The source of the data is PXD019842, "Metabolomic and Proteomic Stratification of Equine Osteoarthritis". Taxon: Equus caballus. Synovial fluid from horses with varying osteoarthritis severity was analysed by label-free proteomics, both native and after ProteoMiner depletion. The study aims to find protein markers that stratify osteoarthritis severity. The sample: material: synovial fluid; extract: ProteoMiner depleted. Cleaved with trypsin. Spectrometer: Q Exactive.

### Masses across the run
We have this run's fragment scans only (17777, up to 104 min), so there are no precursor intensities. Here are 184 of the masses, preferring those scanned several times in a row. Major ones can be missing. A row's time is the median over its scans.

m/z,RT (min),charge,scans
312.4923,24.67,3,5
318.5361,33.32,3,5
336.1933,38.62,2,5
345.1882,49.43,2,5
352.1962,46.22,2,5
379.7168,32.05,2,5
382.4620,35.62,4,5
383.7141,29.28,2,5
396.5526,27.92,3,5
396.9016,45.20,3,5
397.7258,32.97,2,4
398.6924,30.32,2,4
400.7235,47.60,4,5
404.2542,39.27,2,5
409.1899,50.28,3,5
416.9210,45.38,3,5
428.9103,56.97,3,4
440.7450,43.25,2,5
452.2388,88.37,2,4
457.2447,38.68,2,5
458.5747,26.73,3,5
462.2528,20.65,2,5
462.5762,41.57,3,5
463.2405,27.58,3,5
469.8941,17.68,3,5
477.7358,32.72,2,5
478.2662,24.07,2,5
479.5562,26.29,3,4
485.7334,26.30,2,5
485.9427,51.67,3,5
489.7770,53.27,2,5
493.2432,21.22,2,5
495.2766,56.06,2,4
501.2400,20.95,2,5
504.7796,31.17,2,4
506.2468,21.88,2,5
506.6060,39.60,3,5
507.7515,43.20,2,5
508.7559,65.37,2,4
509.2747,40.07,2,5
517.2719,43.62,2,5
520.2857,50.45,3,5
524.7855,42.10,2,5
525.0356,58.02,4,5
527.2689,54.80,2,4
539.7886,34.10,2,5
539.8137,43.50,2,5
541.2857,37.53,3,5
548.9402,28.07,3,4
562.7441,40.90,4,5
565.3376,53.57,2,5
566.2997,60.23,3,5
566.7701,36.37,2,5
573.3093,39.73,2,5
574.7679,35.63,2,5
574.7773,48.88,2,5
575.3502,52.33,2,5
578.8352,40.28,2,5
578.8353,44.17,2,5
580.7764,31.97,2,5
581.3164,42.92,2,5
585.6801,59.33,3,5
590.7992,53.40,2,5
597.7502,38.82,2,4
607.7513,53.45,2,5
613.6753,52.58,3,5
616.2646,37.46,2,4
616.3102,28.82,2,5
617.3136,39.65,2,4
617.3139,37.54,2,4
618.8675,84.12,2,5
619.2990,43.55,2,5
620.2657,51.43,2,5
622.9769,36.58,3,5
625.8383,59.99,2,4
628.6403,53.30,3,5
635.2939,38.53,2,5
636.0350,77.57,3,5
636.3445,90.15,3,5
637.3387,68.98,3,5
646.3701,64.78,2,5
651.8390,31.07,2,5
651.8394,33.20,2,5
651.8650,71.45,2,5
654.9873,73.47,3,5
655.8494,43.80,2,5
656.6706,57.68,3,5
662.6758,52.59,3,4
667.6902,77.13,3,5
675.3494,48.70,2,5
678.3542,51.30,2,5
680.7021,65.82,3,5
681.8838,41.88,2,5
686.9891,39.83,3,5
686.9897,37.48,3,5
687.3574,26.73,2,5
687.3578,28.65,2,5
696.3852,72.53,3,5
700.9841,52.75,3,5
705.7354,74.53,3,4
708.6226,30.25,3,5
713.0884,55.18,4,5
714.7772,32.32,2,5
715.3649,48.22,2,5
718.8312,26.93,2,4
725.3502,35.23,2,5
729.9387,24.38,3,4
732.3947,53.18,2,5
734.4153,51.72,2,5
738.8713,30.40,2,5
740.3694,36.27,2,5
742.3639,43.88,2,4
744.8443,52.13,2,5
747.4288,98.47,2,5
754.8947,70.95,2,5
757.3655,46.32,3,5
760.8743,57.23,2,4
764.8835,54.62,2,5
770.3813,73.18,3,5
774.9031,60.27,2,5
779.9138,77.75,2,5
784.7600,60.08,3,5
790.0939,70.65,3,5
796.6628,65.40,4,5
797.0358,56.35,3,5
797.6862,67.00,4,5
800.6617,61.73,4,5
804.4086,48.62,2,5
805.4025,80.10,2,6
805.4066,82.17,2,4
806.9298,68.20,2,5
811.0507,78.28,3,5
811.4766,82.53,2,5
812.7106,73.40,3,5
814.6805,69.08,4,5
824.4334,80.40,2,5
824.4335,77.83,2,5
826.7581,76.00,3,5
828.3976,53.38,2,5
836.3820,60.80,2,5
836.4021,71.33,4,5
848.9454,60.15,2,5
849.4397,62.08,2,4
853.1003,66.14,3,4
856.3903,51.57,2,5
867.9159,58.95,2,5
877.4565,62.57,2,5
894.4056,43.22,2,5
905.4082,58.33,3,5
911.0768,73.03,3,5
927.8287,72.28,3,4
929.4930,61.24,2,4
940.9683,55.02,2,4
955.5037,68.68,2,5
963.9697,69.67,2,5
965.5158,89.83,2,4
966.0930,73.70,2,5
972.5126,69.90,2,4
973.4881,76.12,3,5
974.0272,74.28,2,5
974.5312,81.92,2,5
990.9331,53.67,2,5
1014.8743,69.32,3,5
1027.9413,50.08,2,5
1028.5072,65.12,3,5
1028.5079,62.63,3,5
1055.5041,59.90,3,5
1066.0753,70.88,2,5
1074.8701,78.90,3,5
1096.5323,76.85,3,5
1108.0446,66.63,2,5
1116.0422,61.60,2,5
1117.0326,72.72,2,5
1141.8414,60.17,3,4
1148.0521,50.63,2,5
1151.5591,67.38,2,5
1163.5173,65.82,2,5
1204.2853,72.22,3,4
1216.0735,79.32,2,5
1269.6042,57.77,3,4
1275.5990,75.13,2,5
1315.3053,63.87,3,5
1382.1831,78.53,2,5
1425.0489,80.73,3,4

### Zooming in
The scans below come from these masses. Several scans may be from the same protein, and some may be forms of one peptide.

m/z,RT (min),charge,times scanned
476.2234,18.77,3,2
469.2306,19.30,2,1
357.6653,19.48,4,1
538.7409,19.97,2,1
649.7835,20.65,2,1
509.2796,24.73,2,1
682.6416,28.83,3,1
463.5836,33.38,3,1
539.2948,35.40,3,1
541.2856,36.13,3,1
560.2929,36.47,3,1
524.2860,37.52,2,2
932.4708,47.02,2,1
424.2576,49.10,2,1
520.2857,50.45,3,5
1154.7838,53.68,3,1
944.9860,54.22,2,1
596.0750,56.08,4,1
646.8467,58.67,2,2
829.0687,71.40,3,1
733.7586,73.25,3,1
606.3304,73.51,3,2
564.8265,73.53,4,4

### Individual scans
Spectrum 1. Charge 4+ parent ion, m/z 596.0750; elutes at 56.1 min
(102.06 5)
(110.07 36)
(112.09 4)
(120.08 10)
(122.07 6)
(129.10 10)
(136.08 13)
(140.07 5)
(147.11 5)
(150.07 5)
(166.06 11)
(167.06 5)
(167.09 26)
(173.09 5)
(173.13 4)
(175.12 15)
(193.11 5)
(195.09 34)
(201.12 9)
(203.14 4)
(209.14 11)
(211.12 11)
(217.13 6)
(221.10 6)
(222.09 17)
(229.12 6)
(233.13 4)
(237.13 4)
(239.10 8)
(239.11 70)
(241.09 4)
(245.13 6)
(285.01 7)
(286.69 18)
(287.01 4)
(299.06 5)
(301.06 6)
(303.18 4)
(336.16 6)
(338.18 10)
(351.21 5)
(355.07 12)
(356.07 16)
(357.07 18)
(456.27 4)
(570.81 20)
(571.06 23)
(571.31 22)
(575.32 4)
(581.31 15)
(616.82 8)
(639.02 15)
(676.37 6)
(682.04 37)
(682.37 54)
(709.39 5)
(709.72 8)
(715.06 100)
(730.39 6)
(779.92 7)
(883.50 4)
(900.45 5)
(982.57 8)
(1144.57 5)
Fragment ions:
175.12  y(1) +R
303.18  y(2) +Q
286.69  y(4)++ +LR
351.21  y(5)++ +E
581.31  y(9)++
616.82  y(10)++ +A
730.39  y(12)++ +NL
779.92  y(13)++ +V
639.02  y(16)+++ +SLR
682.04  y(17)+++ +E
715.06  y(18)+++ +V
570.81  y(19)++++ +H
239.11  b(2) +TH
338.18  b(3) +V
575.32  b(10)++
900.45  y(7)-NH3
1144.57  y(9)-NH3
221.10  b(2)-H2O
211.12  a(2)
173.13  internal SL-CO
201.12  internal SL
209.14  internal HV-CO
217.13  internal PF-CO
229.12  internal VE
237.13  internal HV
245.13  internal PF
102.06  E immonium
110.07  H immonium
112.09  R-NH3 immonium
120.08  F immonium
571.06  y(19)++++ isotope
571.31  y(19)++++ 2nd isotope
682.37  y(17)+++ isotope
Interpretation: THVESLRVNLAPFSEELRQR
Chance of being right: 99%

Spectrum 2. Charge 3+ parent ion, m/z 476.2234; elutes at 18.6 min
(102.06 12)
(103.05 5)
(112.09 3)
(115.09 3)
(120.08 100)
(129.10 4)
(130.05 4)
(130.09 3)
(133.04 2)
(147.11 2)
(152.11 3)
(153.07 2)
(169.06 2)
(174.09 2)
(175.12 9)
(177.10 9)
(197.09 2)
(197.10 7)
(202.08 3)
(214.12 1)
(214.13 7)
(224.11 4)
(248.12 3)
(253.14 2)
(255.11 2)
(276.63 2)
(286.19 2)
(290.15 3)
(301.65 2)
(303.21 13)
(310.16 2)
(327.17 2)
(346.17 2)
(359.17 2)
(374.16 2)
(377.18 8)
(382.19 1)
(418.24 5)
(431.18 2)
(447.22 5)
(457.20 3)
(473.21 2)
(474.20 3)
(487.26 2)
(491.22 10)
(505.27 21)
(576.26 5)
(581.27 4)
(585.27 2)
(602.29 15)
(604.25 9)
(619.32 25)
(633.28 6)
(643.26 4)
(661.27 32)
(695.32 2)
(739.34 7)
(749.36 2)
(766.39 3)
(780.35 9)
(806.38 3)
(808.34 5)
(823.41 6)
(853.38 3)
Fragment ions:
147.11  y(1) +K
303.21  y(2) +R
152.11  y(2)++
418.24  y(3) +D
505.27  y(4) +S
253.14  y(4)++
619.32  y(5) +N
310.16  y(5)++
766.39  y(6) +F
823.41  y(7) +G
214.13  b(2) +GR
374.16  b(3) +C(+57.02)
604.25  b(5) +TE
661.27  b(6) +G
808.34  b(7) +F
129.10  y(1)-H2O
130.09  y(1)-NH3
286.19  y(2)-NH3
487.26  y(4)-H2O
602.29  y(5)-NH3
301.65  y(5)-NH3++
749.36  y(6)-NH3
806.38  y(7)-NH3
197.10  b(2)-NH3
457.20  b(4)-H2O
643.26  b(6)-H2O
346.17  a(3)
576.26  a(5)
633.28  a(6)
780.35  a(7)
174.09  internal NS-CO
202.08  internal NS
359.17  internal SDR
473.21  internal NSDR
102.06  E immonium
112.09  R-NH3 immonium
120.08  F immonium
133.04  C(cam) immonium
Interpretation: GRC(+57.02)TEGFNSDRK
Chance of being right: 99%

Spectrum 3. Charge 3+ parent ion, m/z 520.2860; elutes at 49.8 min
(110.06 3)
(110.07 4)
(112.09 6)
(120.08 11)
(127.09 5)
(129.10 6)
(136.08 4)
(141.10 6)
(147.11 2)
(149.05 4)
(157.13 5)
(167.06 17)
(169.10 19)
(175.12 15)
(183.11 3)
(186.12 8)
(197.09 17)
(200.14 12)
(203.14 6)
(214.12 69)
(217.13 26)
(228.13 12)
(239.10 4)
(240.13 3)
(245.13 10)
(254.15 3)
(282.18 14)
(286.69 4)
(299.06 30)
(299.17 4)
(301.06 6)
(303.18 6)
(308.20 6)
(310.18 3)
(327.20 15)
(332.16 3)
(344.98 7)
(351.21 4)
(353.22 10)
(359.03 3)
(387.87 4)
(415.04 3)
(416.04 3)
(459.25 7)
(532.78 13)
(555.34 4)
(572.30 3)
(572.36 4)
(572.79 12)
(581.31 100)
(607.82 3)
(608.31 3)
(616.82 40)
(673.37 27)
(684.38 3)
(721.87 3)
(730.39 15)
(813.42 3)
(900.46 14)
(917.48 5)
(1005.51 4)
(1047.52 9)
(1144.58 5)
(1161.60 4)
Relative to scan 1, the neutral mass is about 822.43 Da lighter. Shared peaks include that scan's y(1), y(2), y(4)++, y(5)++, y(9)++, y(10)++ and y(12)++.
Fragment ions:
175.12  y(1) +R
303.18  y(2) +Q
572.36  y(4) +LR
286.69  y(4)++
351.21  y(5)++ +E
917.48  y(7) +SE
459.25  y(7)++
532.78  y(8)++ +F
1161.60  y(9) +P
581.31  y(9)++
616.82  y(10)++ +A
673.37  y(11)++ +L
730.39  y(12)++ +N
214.12  b(2) +VN
327.20  b(3) +L
555.34  y(4)-NH3
684.38  y(5)-NH3
813.42  y(6)-NH3
900.46  y(7)-NH3
1047.52  y(8)-NH3
1144.58  y(9)-NH3
572.30  y(9)-H2O++
572.79  y(9)-NH3++
607.82  y(10)-H2O++
608.31  y(10)-NH3++
721.87  y(12)-NH3++
197.09  b(2)-NH3
310.18  b(3)-NH3
186.12  a(2)
141.10  internal AP-CO
169.10  internal AP
200.14  internal NL-CO
217.13  internal PF-CO
228.13  internal NL
245.13  internal PF
282.18  internal LAP
299.17  internal NLA
332.16  internal PFS
112.09  R-NH3 immonium
120.08  F immonium
Interpretation: VNLAPFSEELRQR
Chance of being right: 99%

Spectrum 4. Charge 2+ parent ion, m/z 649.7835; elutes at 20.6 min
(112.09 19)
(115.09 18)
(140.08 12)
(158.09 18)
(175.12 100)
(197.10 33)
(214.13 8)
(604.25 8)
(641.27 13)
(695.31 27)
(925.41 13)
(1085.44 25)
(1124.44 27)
Relative to scan 2, this peptide measures about 128.10 Da lighter. Recurring here: scan 2's b(2) and b(5). Shifted by that mass: that scan's y(2) to 175.12 (y(1) here), y(7) to 695.31 (y(6) here).
Fragment ions:
175.12  y(1) +R
695.31  y(6)
925.41  y(8) +TE
1085.44  y(9) +C(+57.02)
214.13  b(2) +GR
604.25  b(5) +C(+57.02)TE
1124.44  b(10)
158.09  y(1)-NH3
197.10  b(2)-NH3
641.27  parent-NH3++
112.09  R-NH3 immonium
Interpretation: GRC(+57.02)TEGFNSDR
Chance of being right: 90%

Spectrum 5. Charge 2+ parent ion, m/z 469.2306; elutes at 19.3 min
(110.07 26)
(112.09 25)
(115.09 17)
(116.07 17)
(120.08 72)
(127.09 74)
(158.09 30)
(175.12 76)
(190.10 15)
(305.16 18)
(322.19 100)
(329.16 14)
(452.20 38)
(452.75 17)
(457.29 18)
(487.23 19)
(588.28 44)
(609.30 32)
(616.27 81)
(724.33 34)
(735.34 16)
Fragment ions:
175.12  y(1) +R
322.19  y(2) +F
609.30  y(5) +SAE
724.33  y(6) +D
329.16  b(2) +(+57.02)-RD
487.23  b(4) +SA
616.27  b(5) +E
158.09  y(1)-NH3
305.16  y(2)-NH3
588.28  a(5)
112.09  R-NH3 immonium
120.08  F immonium
Interpretation: (+57.02)-RDSAEFR
Chance of being right: 85%
Lower-ranked matches: something unlisted, 15%

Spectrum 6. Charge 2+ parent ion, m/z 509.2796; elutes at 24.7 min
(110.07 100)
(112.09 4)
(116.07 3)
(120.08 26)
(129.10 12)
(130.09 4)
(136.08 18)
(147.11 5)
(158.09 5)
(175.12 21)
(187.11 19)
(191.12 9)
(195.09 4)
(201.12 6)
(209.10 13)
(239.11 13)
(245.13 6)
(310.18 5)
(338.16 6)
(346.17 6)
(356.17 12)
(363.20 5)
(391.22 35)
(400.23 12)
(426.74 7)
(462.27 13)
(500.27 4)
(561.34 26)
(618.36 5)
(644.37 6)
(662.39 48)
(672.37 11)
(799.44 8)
Fragment ions:
175.12  y(1) +R
363.20  y(3) +TS
462.27  y(4) +V
561.34  y(5) +V
662.39  y(6) +T
799.44  y(7) +H
400.23  y(7)++
356.17  b(3) +FAH
158.09  y(1)-NH3
245.13  y(2)-NH3
346.17  y(3)-NH3
644.37  y(6)-H2O
391.22  y(7)-H2O++
426.74  y(8)-H2O++
338.16  b(3)-H2O
191.12  a(2)
500.27  parent-H2O++
201.12  internal TV
209.10  internal AH
239.11  internal HT
110.07  H immonium
112.09  R-NH3 immonium
120.08  F immonium
Interpretation: FAHTVVTSR
Chance of being right: 99%

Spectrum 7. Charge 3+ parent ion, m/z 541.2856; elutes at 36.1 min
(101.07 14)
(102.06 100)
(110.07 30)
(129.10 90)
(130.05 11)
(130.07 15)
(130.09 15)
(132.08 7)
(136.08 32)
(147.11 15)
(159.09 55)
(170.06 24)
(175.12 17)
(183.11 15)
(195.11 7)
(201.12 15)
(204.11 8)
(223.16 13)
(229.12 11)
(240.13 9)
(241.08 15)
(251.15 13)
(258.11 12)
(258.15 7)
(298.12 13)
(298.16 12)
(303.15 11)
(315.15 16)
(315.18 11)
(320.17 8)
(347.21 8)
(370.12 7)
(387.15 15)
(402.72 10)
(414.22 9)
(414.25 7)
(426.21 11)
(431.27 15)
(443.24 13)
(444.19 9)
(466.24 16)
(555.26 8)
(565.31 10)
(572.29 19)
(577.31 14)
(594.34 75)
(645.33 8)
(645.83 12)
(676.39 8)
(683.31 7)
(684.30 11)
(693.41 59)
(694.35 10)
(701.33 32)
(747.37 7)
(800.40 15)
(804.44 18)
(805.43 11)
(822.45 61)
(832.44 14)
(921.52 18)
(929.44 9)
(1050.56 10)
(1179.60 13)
Fragment ions:
147.11  y(1) +K
431.27  y(3) +RQ
594.34  y(4) +Y
693.41  y(5) +V
347.21  y(5)++
822.45  y(6) +E
921.52  y(7) +V
1050.56  y(8) +E
1179.60  y(9) +E
747.37  y(11)++ +WQ
315.18  b(2) +KW
443.24  b(3) +Q
572.29  b(4) +E
701.33  b(5) +E
800.40  b(6) +V
929.44  b(7) +E
129.10  y(1)-H2O
130.09  y(1)-NH3
258.15  y(2)-NH3
414.25  y(3)-NH3
577.31  y(4)-NH3
804.44  y(6)-H2O
805.43  y(6)-NH3
402.72  y(6)-H2O++
645.33  y(10)-H2O++
645.83  y(10)-NH3++
298.16  b(2)-NH3
426.21  b(3)-NH3
555.26  b(4)-NH3
683.31  b(5)-H2O
684.30  b(5)-NH3
201.12  internal EV-CO
229.12  internal EV
258.11  internal QE
315.15  internal WQ
320.17  internal YR
387.15  internal QEE
444.19  internal WQE
101.07  Q immonium
102.06  E immonium
136.08  Y immonium
159.09  W immonium
Interpretation: KWQEEVEVYRQK
Chance of being right: 99%

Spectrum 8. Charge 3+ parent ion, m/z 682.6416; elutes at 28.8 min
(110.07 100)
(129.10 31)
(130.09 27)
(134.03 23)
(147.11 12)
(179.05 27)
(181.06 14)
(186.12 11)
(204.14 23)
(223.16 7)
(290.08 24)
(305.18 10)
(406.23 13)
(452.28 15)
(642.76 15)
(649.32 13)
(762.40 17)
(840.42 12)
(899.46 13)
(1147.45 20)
Fragment ions:
147.11  y(1) +K
204.14  y(2) +G
305.18  y(3) +T
406.23  y(4) +T
649.32  y(6) +QD
762.40  y(7) +I
899.46  y(8) +H
290.08  b(2) +C(+57.02)Q(+0.98)
1147.45  b(9)
642.76  b(10)++ +H
129.10  y(1)-H2O
130.09  y(1)-NH3
186.12  y(2)-H2O
110.07  H immonium
Interpretation: C(+57.02)Q(+0.98)EPC(+57.02)RDTVHIQDTTGK
Chance of being right: 99%

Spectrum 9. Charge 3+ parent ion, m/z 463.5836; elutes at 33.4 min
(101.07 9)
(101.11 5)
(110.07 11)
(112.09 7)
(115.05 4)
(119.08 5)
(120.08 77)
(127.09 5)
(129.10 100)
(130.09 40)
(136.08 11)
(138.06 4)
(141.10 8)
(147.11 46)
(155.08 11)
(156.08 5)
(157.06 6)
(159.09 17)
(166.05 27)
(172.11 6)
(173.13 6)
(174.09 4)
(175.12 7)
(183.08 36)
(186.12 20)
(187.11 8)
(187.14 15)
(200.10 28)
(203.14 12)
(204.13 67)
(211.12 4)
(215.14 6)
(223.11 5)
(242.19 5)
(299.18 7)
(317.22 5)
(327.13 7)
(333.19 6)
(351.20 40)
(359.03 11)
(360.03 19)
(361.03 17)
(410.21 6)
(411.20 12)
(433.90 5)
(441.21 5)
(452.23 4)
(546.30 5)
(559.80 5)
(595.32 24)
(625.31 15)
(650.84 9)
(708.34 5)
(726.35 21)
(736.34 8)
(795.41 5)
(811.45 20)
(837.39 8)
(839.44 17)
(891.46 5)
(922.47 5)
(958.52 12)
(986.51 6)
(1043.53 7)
Fragment ions:
147.11  y(1) +K
204.13  y(2) +G
351.20  y(3) +F
891.46  y(9)
559.80  y(11)++ +AR
200.10  b(2) +AQ
129.10  y(1)-H2O
130.09  y(1)-NH3
186.12  y(2)-H2O
187.11  y(2)-NH3
333.19  y(3)-H2O
650.84  y(13)-NH3++
183.08  b(2)-NH3
172.11  a(2)
115.05  internal GG
127.09  internal PG-CO
155.08  internal PG
187.14  internal TI-CO
215.14  internal TI
299.18  internal AAR
327.13  internal PGGD
101.07  Q immonium
101.11  K immonium
112.09  R-NH3 immonium
120.08  F immonium
Interpretation: AQAARPGGDTIFGK
Chance of being right: 99%

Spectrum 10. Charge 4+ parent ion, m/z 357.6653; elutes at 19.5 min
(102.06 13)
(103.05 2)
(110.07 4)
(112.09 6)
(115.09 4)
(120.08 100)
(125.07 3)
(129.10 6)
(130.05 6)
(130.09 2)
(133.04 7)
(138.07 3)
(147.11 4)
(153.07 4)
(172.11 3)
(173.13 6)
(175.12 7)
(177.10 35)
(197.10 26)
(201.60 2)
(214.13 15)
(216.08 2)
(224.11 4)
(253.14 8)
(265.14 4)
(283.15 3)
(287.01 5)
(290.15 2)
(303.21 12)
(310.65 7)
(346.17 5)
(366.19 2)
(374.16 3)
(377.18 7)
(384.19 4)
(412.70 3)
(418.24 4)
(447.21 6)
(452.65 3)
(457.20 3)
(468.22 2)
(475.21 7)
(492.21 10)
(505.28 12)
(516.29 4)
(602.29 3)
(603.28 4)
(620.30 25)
Against scan 2, this peptide measures about 0.98 Da heavier. Recurring here: that scan's b(2), b(3), y(1), y(2), y(3), y(4) and y(4)++. Moved by the same mass, divided by the ion's charge: that scan's y(5) to 620.30, y(5)++ to 310.65.
Fragment ions:
147.11  y(1) +K
303.21  y(2) +R
418.24  y(3) +D
505.28  y(4) +S
253.14  y(4)++
620.30  y(5) +N(+0.98)
310.65  y(5)++
384.19  y(6)++ +F
412.70  y(7)++ +G
214.13  b(2) +GR
374.16  b(3) +C(+57.02)
475.21  b(4) +T
129.10  y(1)-H2O
130.09  y(1)-NH3
602.29  y(5)-H2O
603.28  y(5)-NH3
468.22  y(8)-H2O++
197.10  b(2)-NH3
457.20  b(4)-H2O
346.17  a(3)
447.21  a(4)
102.06  E immonium
112.09  R-NH3 immonium
120.08  F immonium
133.04  C(cam) immonium
Interpretation: GRC(+57.02)TEGFN(+0.98)SDRK
Chance of being right: 99%

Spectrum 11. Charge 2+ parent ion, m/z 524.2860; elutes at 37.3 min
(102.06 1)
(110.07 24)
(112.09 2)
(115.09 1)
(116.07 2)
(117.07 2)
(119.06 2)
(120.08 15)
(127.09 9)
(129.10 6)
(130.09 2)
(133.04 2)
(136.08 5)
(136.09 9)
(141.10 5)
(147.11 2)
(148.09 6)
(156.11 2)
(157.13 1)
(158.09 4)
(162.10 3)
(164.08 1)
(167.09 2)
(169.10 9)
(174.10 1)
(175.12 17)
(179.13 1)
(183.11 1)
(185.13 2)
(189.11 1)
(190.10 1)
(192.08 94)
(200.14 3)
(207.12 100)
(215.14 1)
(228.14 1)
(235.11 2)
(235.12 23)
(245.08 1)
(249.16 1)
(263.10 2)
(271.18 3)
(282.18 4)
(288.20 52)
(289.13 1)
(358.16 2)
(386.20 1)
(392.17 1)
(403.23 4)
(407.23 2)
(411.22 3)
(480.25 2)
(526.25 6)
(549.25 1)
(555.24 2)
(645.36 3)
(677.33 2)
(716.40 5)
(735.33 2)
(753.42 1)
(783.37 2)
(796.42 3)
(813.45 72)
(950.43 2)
Fragment ions:
175.12  y(1) +R
288.20  y(2) +L
403.23  y(3) +D
645.36  y(5) +LE
716.40  y(6) +A
813.45  y(7) +P
407.23  y(7)++
235.12  b(2) +(+26.02)-AH
158.09  y(1)-NH3
271.18  y(2)-NH3
386.20  y(3)-NH3
796.42  y(7)-NH3
207.12  a(2)
141.10  internal PA-CO
157.13  internal AL-CO
169.10  internal PA
185.13  internal AL
245.08  internal ED
282.18  internal PAL
358.16  internal LED
411.22  internal PALE
526.25  internal PALED
102.06  E immonium
110.07  H immonium
112.09  R-NH3 immonium
Interpretation: (+26.02)-AHPALEDLR
Chance of being right: 85%
Lower-ranked matches: something unlisted, 15%

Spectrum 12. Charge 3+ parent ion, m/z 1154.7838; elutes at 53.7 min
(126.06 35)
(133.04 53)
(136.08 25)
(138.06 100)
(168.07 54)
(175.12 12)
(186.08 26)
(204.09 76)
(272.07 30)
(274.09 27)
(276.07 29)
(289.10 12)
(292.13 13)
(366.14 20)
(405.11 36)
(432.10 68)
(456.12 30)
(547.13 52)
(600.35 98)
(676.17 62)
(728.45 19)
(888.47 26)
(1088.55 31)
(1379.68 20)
Fragment ions:
175.12  y(1) +R
600.35  y(5)
728.45  y(6) +K
888.47  y(7) +C(+57.02)
1088.55  y(9) +AE
1379.68  y(11) +YQ
272.07  b(2) +C(+57.02)Q(-17.03)
432.10  b(3) +C(+57.02)
547.13  b(4) +D
676.17  b(5) +E
133.04  a(1)
276.07  internal C(+57.02)D
292.13  internal YQ
405.11  internal C(+57.02)DE
136.08  Y immonium
Interpretation: C(+57.02)Q(-17.03)C(+57.02)DELC(+57.02)SYYQSC(+57.02)C(+57.02)ADYQAEC(+57.02)KPQVTR
Chance of being right: 40%
Lower-ranked matches: something unlisted, 60%

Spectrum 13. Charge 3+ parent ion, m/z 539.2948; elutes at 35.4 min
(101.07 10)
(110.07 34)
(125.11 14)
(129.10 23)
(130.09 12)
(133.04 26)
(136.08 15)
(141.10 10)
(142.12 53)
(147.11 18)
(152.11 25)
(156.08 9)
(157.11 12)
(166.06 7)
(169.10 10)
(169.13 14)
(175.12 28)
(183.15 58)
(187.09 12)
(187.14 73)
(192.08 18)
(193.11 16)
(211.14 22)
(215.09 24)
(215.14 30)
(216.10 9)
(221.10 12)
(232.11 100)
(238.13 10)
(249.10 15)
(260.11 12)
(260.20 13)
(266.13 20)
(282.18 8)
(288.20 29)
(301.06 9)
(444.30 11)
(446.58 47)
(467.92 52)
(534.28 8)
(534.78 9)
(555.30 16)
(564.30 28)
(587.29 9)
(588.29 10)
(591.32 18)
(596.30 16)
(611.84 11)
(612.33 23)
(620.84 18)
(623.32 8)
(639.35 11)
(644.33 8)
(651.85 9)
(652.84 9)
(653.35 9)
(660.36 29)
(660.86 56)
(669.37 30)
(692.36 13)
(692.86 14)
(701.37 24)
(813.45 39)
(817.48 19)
Fragment ions:
175.12  y(1) +R
288.20  y(2) +L
444.30  y(3) +R
596.30  y(9)++
652.84  y(10)++ +L
701.37  y(11)++ +P
467.92  y(11)+++
215.14  b(2) +LT
157.11  y(1)-H2O
564.30  y(9)-CH4SO++
587.29  y(9)-H2O++
620.84  y(10)-CH4SO++
644.33  y(10)-NH3++
669.37  y(11)-CH4SO++
692.36  y(11)-H2O++
692.86  y(11)-NH3++
187.14  a(2)
653.35  y(10)++ isotope
Interpretation: LTPLAEEM(+15.99)RDRLR
Chance of being right: 98%

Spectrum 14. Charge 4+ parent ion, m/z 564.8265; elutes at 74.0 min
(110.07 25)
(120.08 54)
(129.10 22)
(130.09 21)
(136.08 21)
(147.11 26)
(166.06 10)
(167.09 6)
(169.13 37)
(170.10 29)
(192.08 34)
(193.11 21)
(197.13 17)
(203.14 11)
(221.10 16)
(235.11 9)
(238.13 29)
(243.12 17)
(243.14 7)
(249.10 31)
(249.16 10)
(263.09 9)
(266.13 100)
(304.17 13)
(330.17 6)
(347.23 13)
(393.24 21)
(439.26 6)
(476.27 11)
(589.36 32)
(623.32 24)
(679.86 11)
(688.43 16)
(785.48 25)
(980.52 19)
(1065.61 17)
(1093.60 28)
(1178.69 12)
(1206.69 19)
Fragment ions:
147.11  y(1) +K
347.23  y(3) +SL
476.27  y(4) +E
589.36  y(5) +L
688.43  y(6) +V
785.48  y(7) +P
393.24  y(7)++
266.13  b(2) +AH(+57.02)
623.32  b(11)++
679.86  b(12)++ +L
129.10  y(1)-H2O
130.09  y(1)-NH3
238.13  a(2)
169.13  internal PV-CO
197.13  internal PV
243.14  internal LE
330.17  internal LES
439.26  internal PVLE
110.07  H immonium
Interpretation: AH(+57.02)PALEDLRQGLLPVLESLK
Chance of being right: 20%
Lower-ranked matches: (+57.02)-AHPALEDLRQGLLPVLESLK, 20%; something unlisted, 60%

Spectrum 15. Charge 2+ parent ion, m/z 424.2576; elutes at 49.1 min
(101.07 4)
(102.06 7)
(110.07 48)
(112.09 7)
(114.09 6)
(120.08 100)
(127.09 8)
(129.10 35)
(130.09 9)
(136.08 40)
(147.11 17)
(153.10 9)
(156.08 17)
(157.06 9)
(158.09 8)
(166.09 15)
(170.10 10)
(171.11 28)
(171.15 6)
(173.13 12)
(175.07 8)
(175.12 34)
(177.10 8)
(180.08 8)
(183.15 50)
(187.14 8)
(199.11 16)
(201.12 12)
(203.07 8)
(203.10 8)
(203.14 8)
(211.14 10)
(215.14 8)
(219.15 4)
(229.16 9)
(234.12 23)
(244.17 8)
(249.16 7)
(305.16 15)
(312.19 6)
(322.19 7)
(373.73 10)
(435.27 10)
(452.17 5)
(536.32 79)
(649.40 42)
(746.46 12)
Fragment ions:
175.12  y(1) +R
322.19  y(2) +F
435.27  y(3) +L
536.32  y(4) +T
649.40  y(5) +I
746.46  y(6) +P
373.73  y(6)++
199.11  b(2) +TP
312.19  b(3) +I
158.09  y(1)-NH3
305.16  y(2)-NH3
171.11  a(2)
183.15  internal PI-CO
187.14  internal IT-CO
211.14  internal PI
215.14  internal IT
112.09  R-NH3 immonium
120.08  F immonium
Interpretation: TPITLFR
Chance of being right: 99%

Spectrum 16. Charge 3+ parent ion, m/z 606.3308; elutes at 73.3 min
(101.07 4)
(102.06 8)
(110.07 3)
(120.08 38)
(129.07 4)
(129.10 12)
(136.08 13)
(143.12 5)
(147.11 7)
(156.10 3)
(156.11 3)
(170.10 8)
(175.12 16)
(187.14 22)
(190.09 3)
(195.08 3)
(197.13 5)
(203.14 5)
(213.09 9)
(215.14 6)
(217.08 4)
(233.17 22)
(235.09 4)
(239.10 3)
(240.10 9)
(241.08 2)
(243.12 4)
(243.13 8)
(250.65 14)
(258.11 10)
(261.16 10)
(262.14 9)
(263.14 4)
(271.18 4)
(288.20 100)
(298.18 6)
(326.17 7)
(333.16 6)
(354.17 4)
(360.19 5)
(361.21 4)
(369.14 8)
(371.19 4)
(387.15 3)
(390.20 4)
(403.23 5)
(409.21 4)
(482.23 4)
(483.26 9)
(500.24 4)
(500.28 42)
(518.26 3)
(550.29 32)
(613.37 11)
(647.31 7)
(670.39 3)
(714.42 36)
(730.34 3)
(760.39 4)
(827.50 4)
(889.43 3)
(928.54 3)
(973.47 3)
Fragment ions:
175.12  y(1) +R
288.20  y(2) +L
403.23  y(3) +D
500.28  y(4) +P
250.65  y(4)++
613.37  y(5) +I
714.42  y(6) +T
827.50  y(7) +I
928.54  y(8) +T
261.16  b(2) +FL
390.20  b(3) +E
518.26  b(4) +Q
647.31  b(5) +E
760.39  b(6) +L
889.43  b(7) +E
271.18  y(2)-NH3
483.26  y(4)-NH3
233.17  a(2)
187.14  internal TI-CO
197.13  internal TI-H2O
213.09  internal PD
215.14  internal TI
240.10  internal EQ-H2O
243.13  internal LE
258.11  internal EQ
326.17  internal IPD
369.14  internal EQE-H2O
371.19  internal LEQ
387.15  internal EQE
500.24  internal LEQE
101.07  Q immonium
102.06  E immonium
120.08  F immonium
Interpretation: FLEQELETITIPDLR
Chance of being right: 99%

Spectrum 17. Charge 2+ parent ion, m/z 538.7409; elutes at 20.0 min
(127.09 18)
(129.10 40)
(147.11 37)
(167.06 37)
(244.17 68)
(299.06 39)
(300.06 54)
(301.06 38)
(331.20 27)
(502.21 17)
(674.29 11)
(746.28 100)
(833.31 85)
Fragment ions:
147.11  y(1) +K
244.17  y(2) +P
331.20  y(3) +S
746.28  b(7)
833.31  b(8) +S
129.10  y(1)-H2O
Interpretation: QSC(+57.02)SPEGSPK
Chance of being right: 45%
Lower-ranked matches: something unlisted, 55%

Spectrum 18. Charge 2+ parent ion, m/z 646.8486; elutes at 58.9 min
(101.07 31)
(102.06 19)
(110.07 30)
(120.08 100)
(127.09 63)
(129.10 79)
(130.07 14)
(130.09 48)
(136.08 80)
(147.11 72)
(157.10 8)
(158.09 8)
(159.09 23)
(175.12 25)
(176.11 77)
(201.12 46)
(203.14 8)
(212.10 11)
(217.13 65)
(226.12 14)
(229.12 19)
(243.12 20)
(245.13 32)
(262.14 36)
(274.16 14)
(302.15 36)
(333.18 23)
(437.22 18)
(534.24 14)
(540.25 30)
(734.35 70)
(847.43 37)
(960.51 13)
Fragment ions:
147.11  y(1) +K
262.14  y(2) +D
333.18  y(3) +A
734.35  b(6)
847.43  b(7) +L
960.51  b(8) +I
129.10  y(1)-H2O
130.09  y(1)-NH3
120.08  F immonium
Interpretation: RSLFN(+0.98)DLIADK
Chance of being right: 90%

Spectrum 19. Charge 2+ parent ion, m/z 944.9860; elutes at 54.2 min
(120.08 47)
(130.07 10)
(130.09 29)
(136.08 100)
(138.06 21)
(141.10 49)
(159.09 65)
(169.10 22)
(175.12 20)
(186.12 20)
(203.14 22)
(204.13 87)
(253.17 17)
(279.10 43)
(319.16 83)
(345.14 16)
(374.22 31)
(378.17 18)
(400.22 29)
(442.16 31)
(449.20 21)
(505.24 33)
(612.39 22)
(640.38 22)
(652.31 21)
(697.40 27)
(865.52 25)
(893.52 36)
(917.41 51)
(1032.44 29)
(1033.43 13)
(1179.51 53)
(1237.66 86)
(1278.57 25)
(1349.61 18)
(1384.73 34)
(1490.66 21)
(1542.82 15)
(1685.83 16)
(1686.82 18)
Fragment ions: -
Interpretation: unassigned

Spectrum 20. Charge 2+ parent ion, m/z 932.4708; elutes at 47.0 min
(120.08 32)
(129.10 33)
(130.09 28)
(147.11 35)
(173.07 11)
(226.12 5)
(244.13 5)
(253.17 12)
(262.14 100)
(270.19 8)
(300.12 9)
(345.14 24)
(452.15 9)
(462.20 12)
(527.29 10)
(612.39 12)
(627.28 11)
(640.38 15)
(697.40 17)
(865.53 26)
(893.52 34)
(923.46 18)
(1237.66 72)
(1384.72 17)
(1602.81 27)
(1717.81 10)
Fragment ions:
147.11  y(1) +K
262.14  y(2) +D
627.28  y(4) +FW(+31.99)
270.19  b(2) +LR
527.29  b(4) +EQ
640.38  b(5) +L
697.40  b(6) +G
893.52  b(8) +PV
1237.66  b(11) +TQD
1384.72  b(12) +F
1602.81  b(13) +W(+31.99)
1717.81  b(14) +D
129.10  y(1)-H2O
130.09  y(1)-NH3
244.13  y(2)-H2O
462.20  y(3)-H2O
253.17  b(2)-NH3
612.39  a(5)
865.53  a(8)
923.46  parent-H2O++
345.14  internal TQD
120.08  F immonium
Interpretation: LREQLGPVTQDFW(+31.99)DK
Chance of being right: 90%

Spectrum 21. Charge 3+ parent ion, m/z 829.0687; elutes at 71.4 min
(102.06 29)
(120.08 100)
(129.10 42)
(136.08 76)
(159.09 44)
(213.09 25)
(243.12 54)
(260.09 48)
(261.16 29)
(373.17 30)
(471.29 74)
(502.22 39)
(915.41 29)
Fragment ions:
261.16  y(2) +NK
471.29  y(4) +PL
260.09  b(2) +(+57.02)-SD
373.17  b(3) +I
502.22  b(4) +E
915.41  b(8)
129.10  y(1)-H2O
213.09  internal PD
102.06  E immonium
120.08  F immonium
136.08  Y immonium
Interpretation: (+57.02)-SDIEIENGFISEPDFTYPLNK
Chance of being right: 35%
Lower-ranked matches: something unlisted, 65%

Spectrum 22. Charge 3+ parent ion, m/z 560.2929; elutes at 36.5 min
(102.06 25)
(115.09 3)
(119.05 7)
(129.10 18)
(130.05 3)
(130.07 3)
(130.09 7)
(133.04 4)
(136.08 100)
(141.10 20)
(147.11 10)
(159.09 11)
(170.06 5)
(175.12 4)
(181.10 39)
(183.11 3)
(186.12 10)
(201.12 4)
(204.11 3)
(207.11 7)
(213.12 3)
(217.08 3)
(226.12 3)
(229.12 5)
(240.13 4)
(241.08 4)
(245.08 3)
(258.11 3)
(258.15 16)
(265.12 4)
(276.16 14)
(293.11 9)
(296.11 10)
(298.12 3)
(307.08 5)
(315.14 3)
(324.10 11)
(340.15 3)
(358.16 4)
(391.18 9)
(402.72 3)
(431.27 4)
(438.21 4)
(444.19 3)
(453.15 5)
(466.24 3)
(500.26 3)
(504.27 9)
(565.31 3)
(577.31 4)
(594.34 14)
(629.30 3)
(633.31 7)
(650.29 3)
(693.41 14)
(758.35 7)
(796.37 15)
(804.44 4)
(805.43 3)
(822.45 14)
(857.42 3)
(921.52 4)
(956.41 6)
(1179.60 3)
Compared with scan 7, the neutral mass is about 57.02 Da heavier. Recurring here: that scan's y(1), y(3), y(4), y(5), y(6), y(7) and y(9). Shifted by that mass: that scan's b(3) to 500.26, b(4) to 629.30, b(5) to 758.35, b(6) to 857.42.
Fragment ions:
147.11  y(1) +K
431.27  y(3) +RQ
594.34  y(4) +Y
693.41  y(5) +V
822.45  y(6) +E
921.52  y(7) +V
1179.60  y(9) +EE
186.12  b(1) +(+57.02)-K
500.26  b(3) +WQ
629.30  b(4) +E
758.35  b(5) +E
857.42  b(6) +V
129.10  y(1)-H2O
130.09  y(1)-NH3
258.15  y(2)-NH3
577.31  y(4)-NH3
804.44  y(6)-H2O
402.72  y(6)-H2O++
201.12  internal EV-CO
229.12  internal EV
258.11  internal QE
315.14  internal WQ
340.15  internal EEV-H2O
358.16  internal EEV
444.19  internal WQE
102.06  E immonium
136.08  Y immonium
159.09  W immonium
Interpretation: (+57.02)-KWQEEVEVYRQK
Chance of being right: 85%
Lower-ranked matches: something unlisted, 15%

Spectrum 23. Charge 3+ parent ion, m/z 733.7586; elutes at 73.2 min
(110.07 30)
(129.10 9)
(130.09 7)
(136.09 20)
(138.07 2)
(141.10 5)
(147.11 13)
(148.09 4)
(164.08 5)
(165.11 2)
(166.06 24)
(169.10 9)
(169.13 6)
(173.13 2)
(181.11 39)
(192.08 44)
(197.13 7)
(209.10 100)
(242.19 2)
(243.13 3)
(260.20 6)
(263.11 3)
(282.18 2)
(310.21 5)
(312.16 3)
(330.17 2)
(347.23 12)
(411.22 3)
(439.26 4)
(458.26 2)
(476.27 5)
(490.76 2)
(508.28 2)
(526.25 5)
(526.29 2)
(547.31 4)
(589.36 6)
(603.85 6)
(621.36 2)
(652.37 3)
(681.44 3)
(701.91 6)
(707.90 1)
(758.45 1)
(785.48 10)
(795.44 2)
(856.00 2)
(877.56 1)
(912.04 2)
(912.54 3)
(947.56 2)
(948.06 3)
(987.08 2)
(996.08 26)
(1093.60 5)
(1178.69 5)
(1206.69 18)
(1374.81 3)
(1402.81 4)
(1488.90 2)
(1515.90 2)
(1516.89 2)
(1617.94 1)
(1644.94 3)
Fragment ions:
147.11  y(1) +K
260.20  y(2) +L
347.23  y(3) +S
476.27  y(4) +E
589.36  y(5) +L
785.48  y(7) +PV
912.04  y(16)++
947.56  y(17)++ +A
996.08  y(18)++ +P
209.10  b(2) +AH
707.90  b(13)++
129.10  y(1)-H2O
130.09  y(1)-NH3
242.19  y(2)-H2O
165.11  y(3)-H2O++
458.26  y(4)-H2O
987.08  y(18)-H2O++
181.11  a(2)
141.10  internal PA-CO
169.10  internal PA
169.13  internal PV-CO
197.13  internal PV
243.13  internal LE
282.18  internal PAL
310.21  internal LPV
312.16  internal LES-H2O
330.17  internal LES
411.22  internal PALE
439.26  internal PVLE
526.25  internal PALED
526.29  internal PVLES
110.07  H immonium
912.54  y(16)++ isotope
948.06  y(17)++ isotope
Interpretation: AHPALEDLRQGLLPVLESLK
Chance of being right: 90%

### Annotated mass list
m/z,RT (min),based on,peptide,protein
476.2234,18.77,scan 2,GRC(+57.02)TEGFNSDRK,VTN
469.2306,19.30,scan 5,(+57.02)-RDSAEFR,CFH
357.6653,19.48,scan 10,GRC(+57.02)TEGFN(+0.98)SDRK,VTN
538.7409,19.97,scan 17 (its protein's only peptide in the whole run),QSC(+57.02)SPEGSPK (only a guess),"BEST3, if the peptide is right (rests on one peptide)"
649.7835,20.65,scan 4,GRC(+57.02)TEGFNSDR,VTN
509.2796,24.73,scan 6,FAHTVVTSR,ITIH4
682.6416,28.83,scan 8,C(+57.02)Q(+0.98)EPC(+57.02)RDTVHIQDTTGK,FGG
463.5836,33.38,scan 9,AQAARPGGDTIFGK,HINT1
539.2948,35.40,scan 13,LTPLAEEM(+15.99)RDRLR,APOA1
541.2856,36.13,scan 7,KWQEEVEVYRQK,APOA1
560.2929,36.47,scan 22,(+57.02)-KWQEEVEVYRQK,APOA1
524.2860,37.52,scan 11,(+26.02)-AHPALEDLR,APOA1
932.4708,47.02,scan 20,LREQLGPVTQDFW(+31.99)DK,APOA1
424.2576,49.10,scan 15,TPITLFR,FBLN7
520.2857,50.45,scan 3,VNLAPFSEELRQR,APOA1
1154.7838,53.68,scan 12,C(+57.02)Q(-17.03)C(+57.02)DELC(+57.02)SYYQSC(+57.02)C(+57.02)ADYQAEC(+57.02)KPQVTR (only a guess),"VTN, if the peptide is right"
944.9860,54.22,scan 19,unknown,-
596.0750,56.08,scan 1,THVESLRVNLAPFSEELRQR,APOA1
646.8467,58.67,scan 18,RSLFN(+0.98)DLIADK,A2M
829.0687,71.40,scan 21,(+57.02)-SDIEIENGFISEPDFTYPLNK (only a guess),"CFH, if the peptide is right"
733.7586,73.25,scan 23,AHPALEDLRQGLLPVLESLK,APOA1
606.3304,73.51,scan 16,FLEQELETITIPDLR,PLTP
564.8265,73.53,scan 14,AH(+57.02)PALEDLRQGLLPVLESLK (only a guess),"APOA1, if the peptide is right"

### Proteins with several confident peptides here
- Scans 1, 3, 7, 11, 13, 20, 22 and 23: 7 peptides of Apolipoprotein A-I (APOA1, A0A9L0RR06). These scans cover residues 83-97, 130-141, 149-181 and 215-234 of its 251 residues. Scan 14 may belong here too.
- Scans 2, 4 and 10: 2 peptides of Vitronectin (VTN, F6V881). These scans cover residues 26-37 of its 485 residues. Scan 12 may belong here too.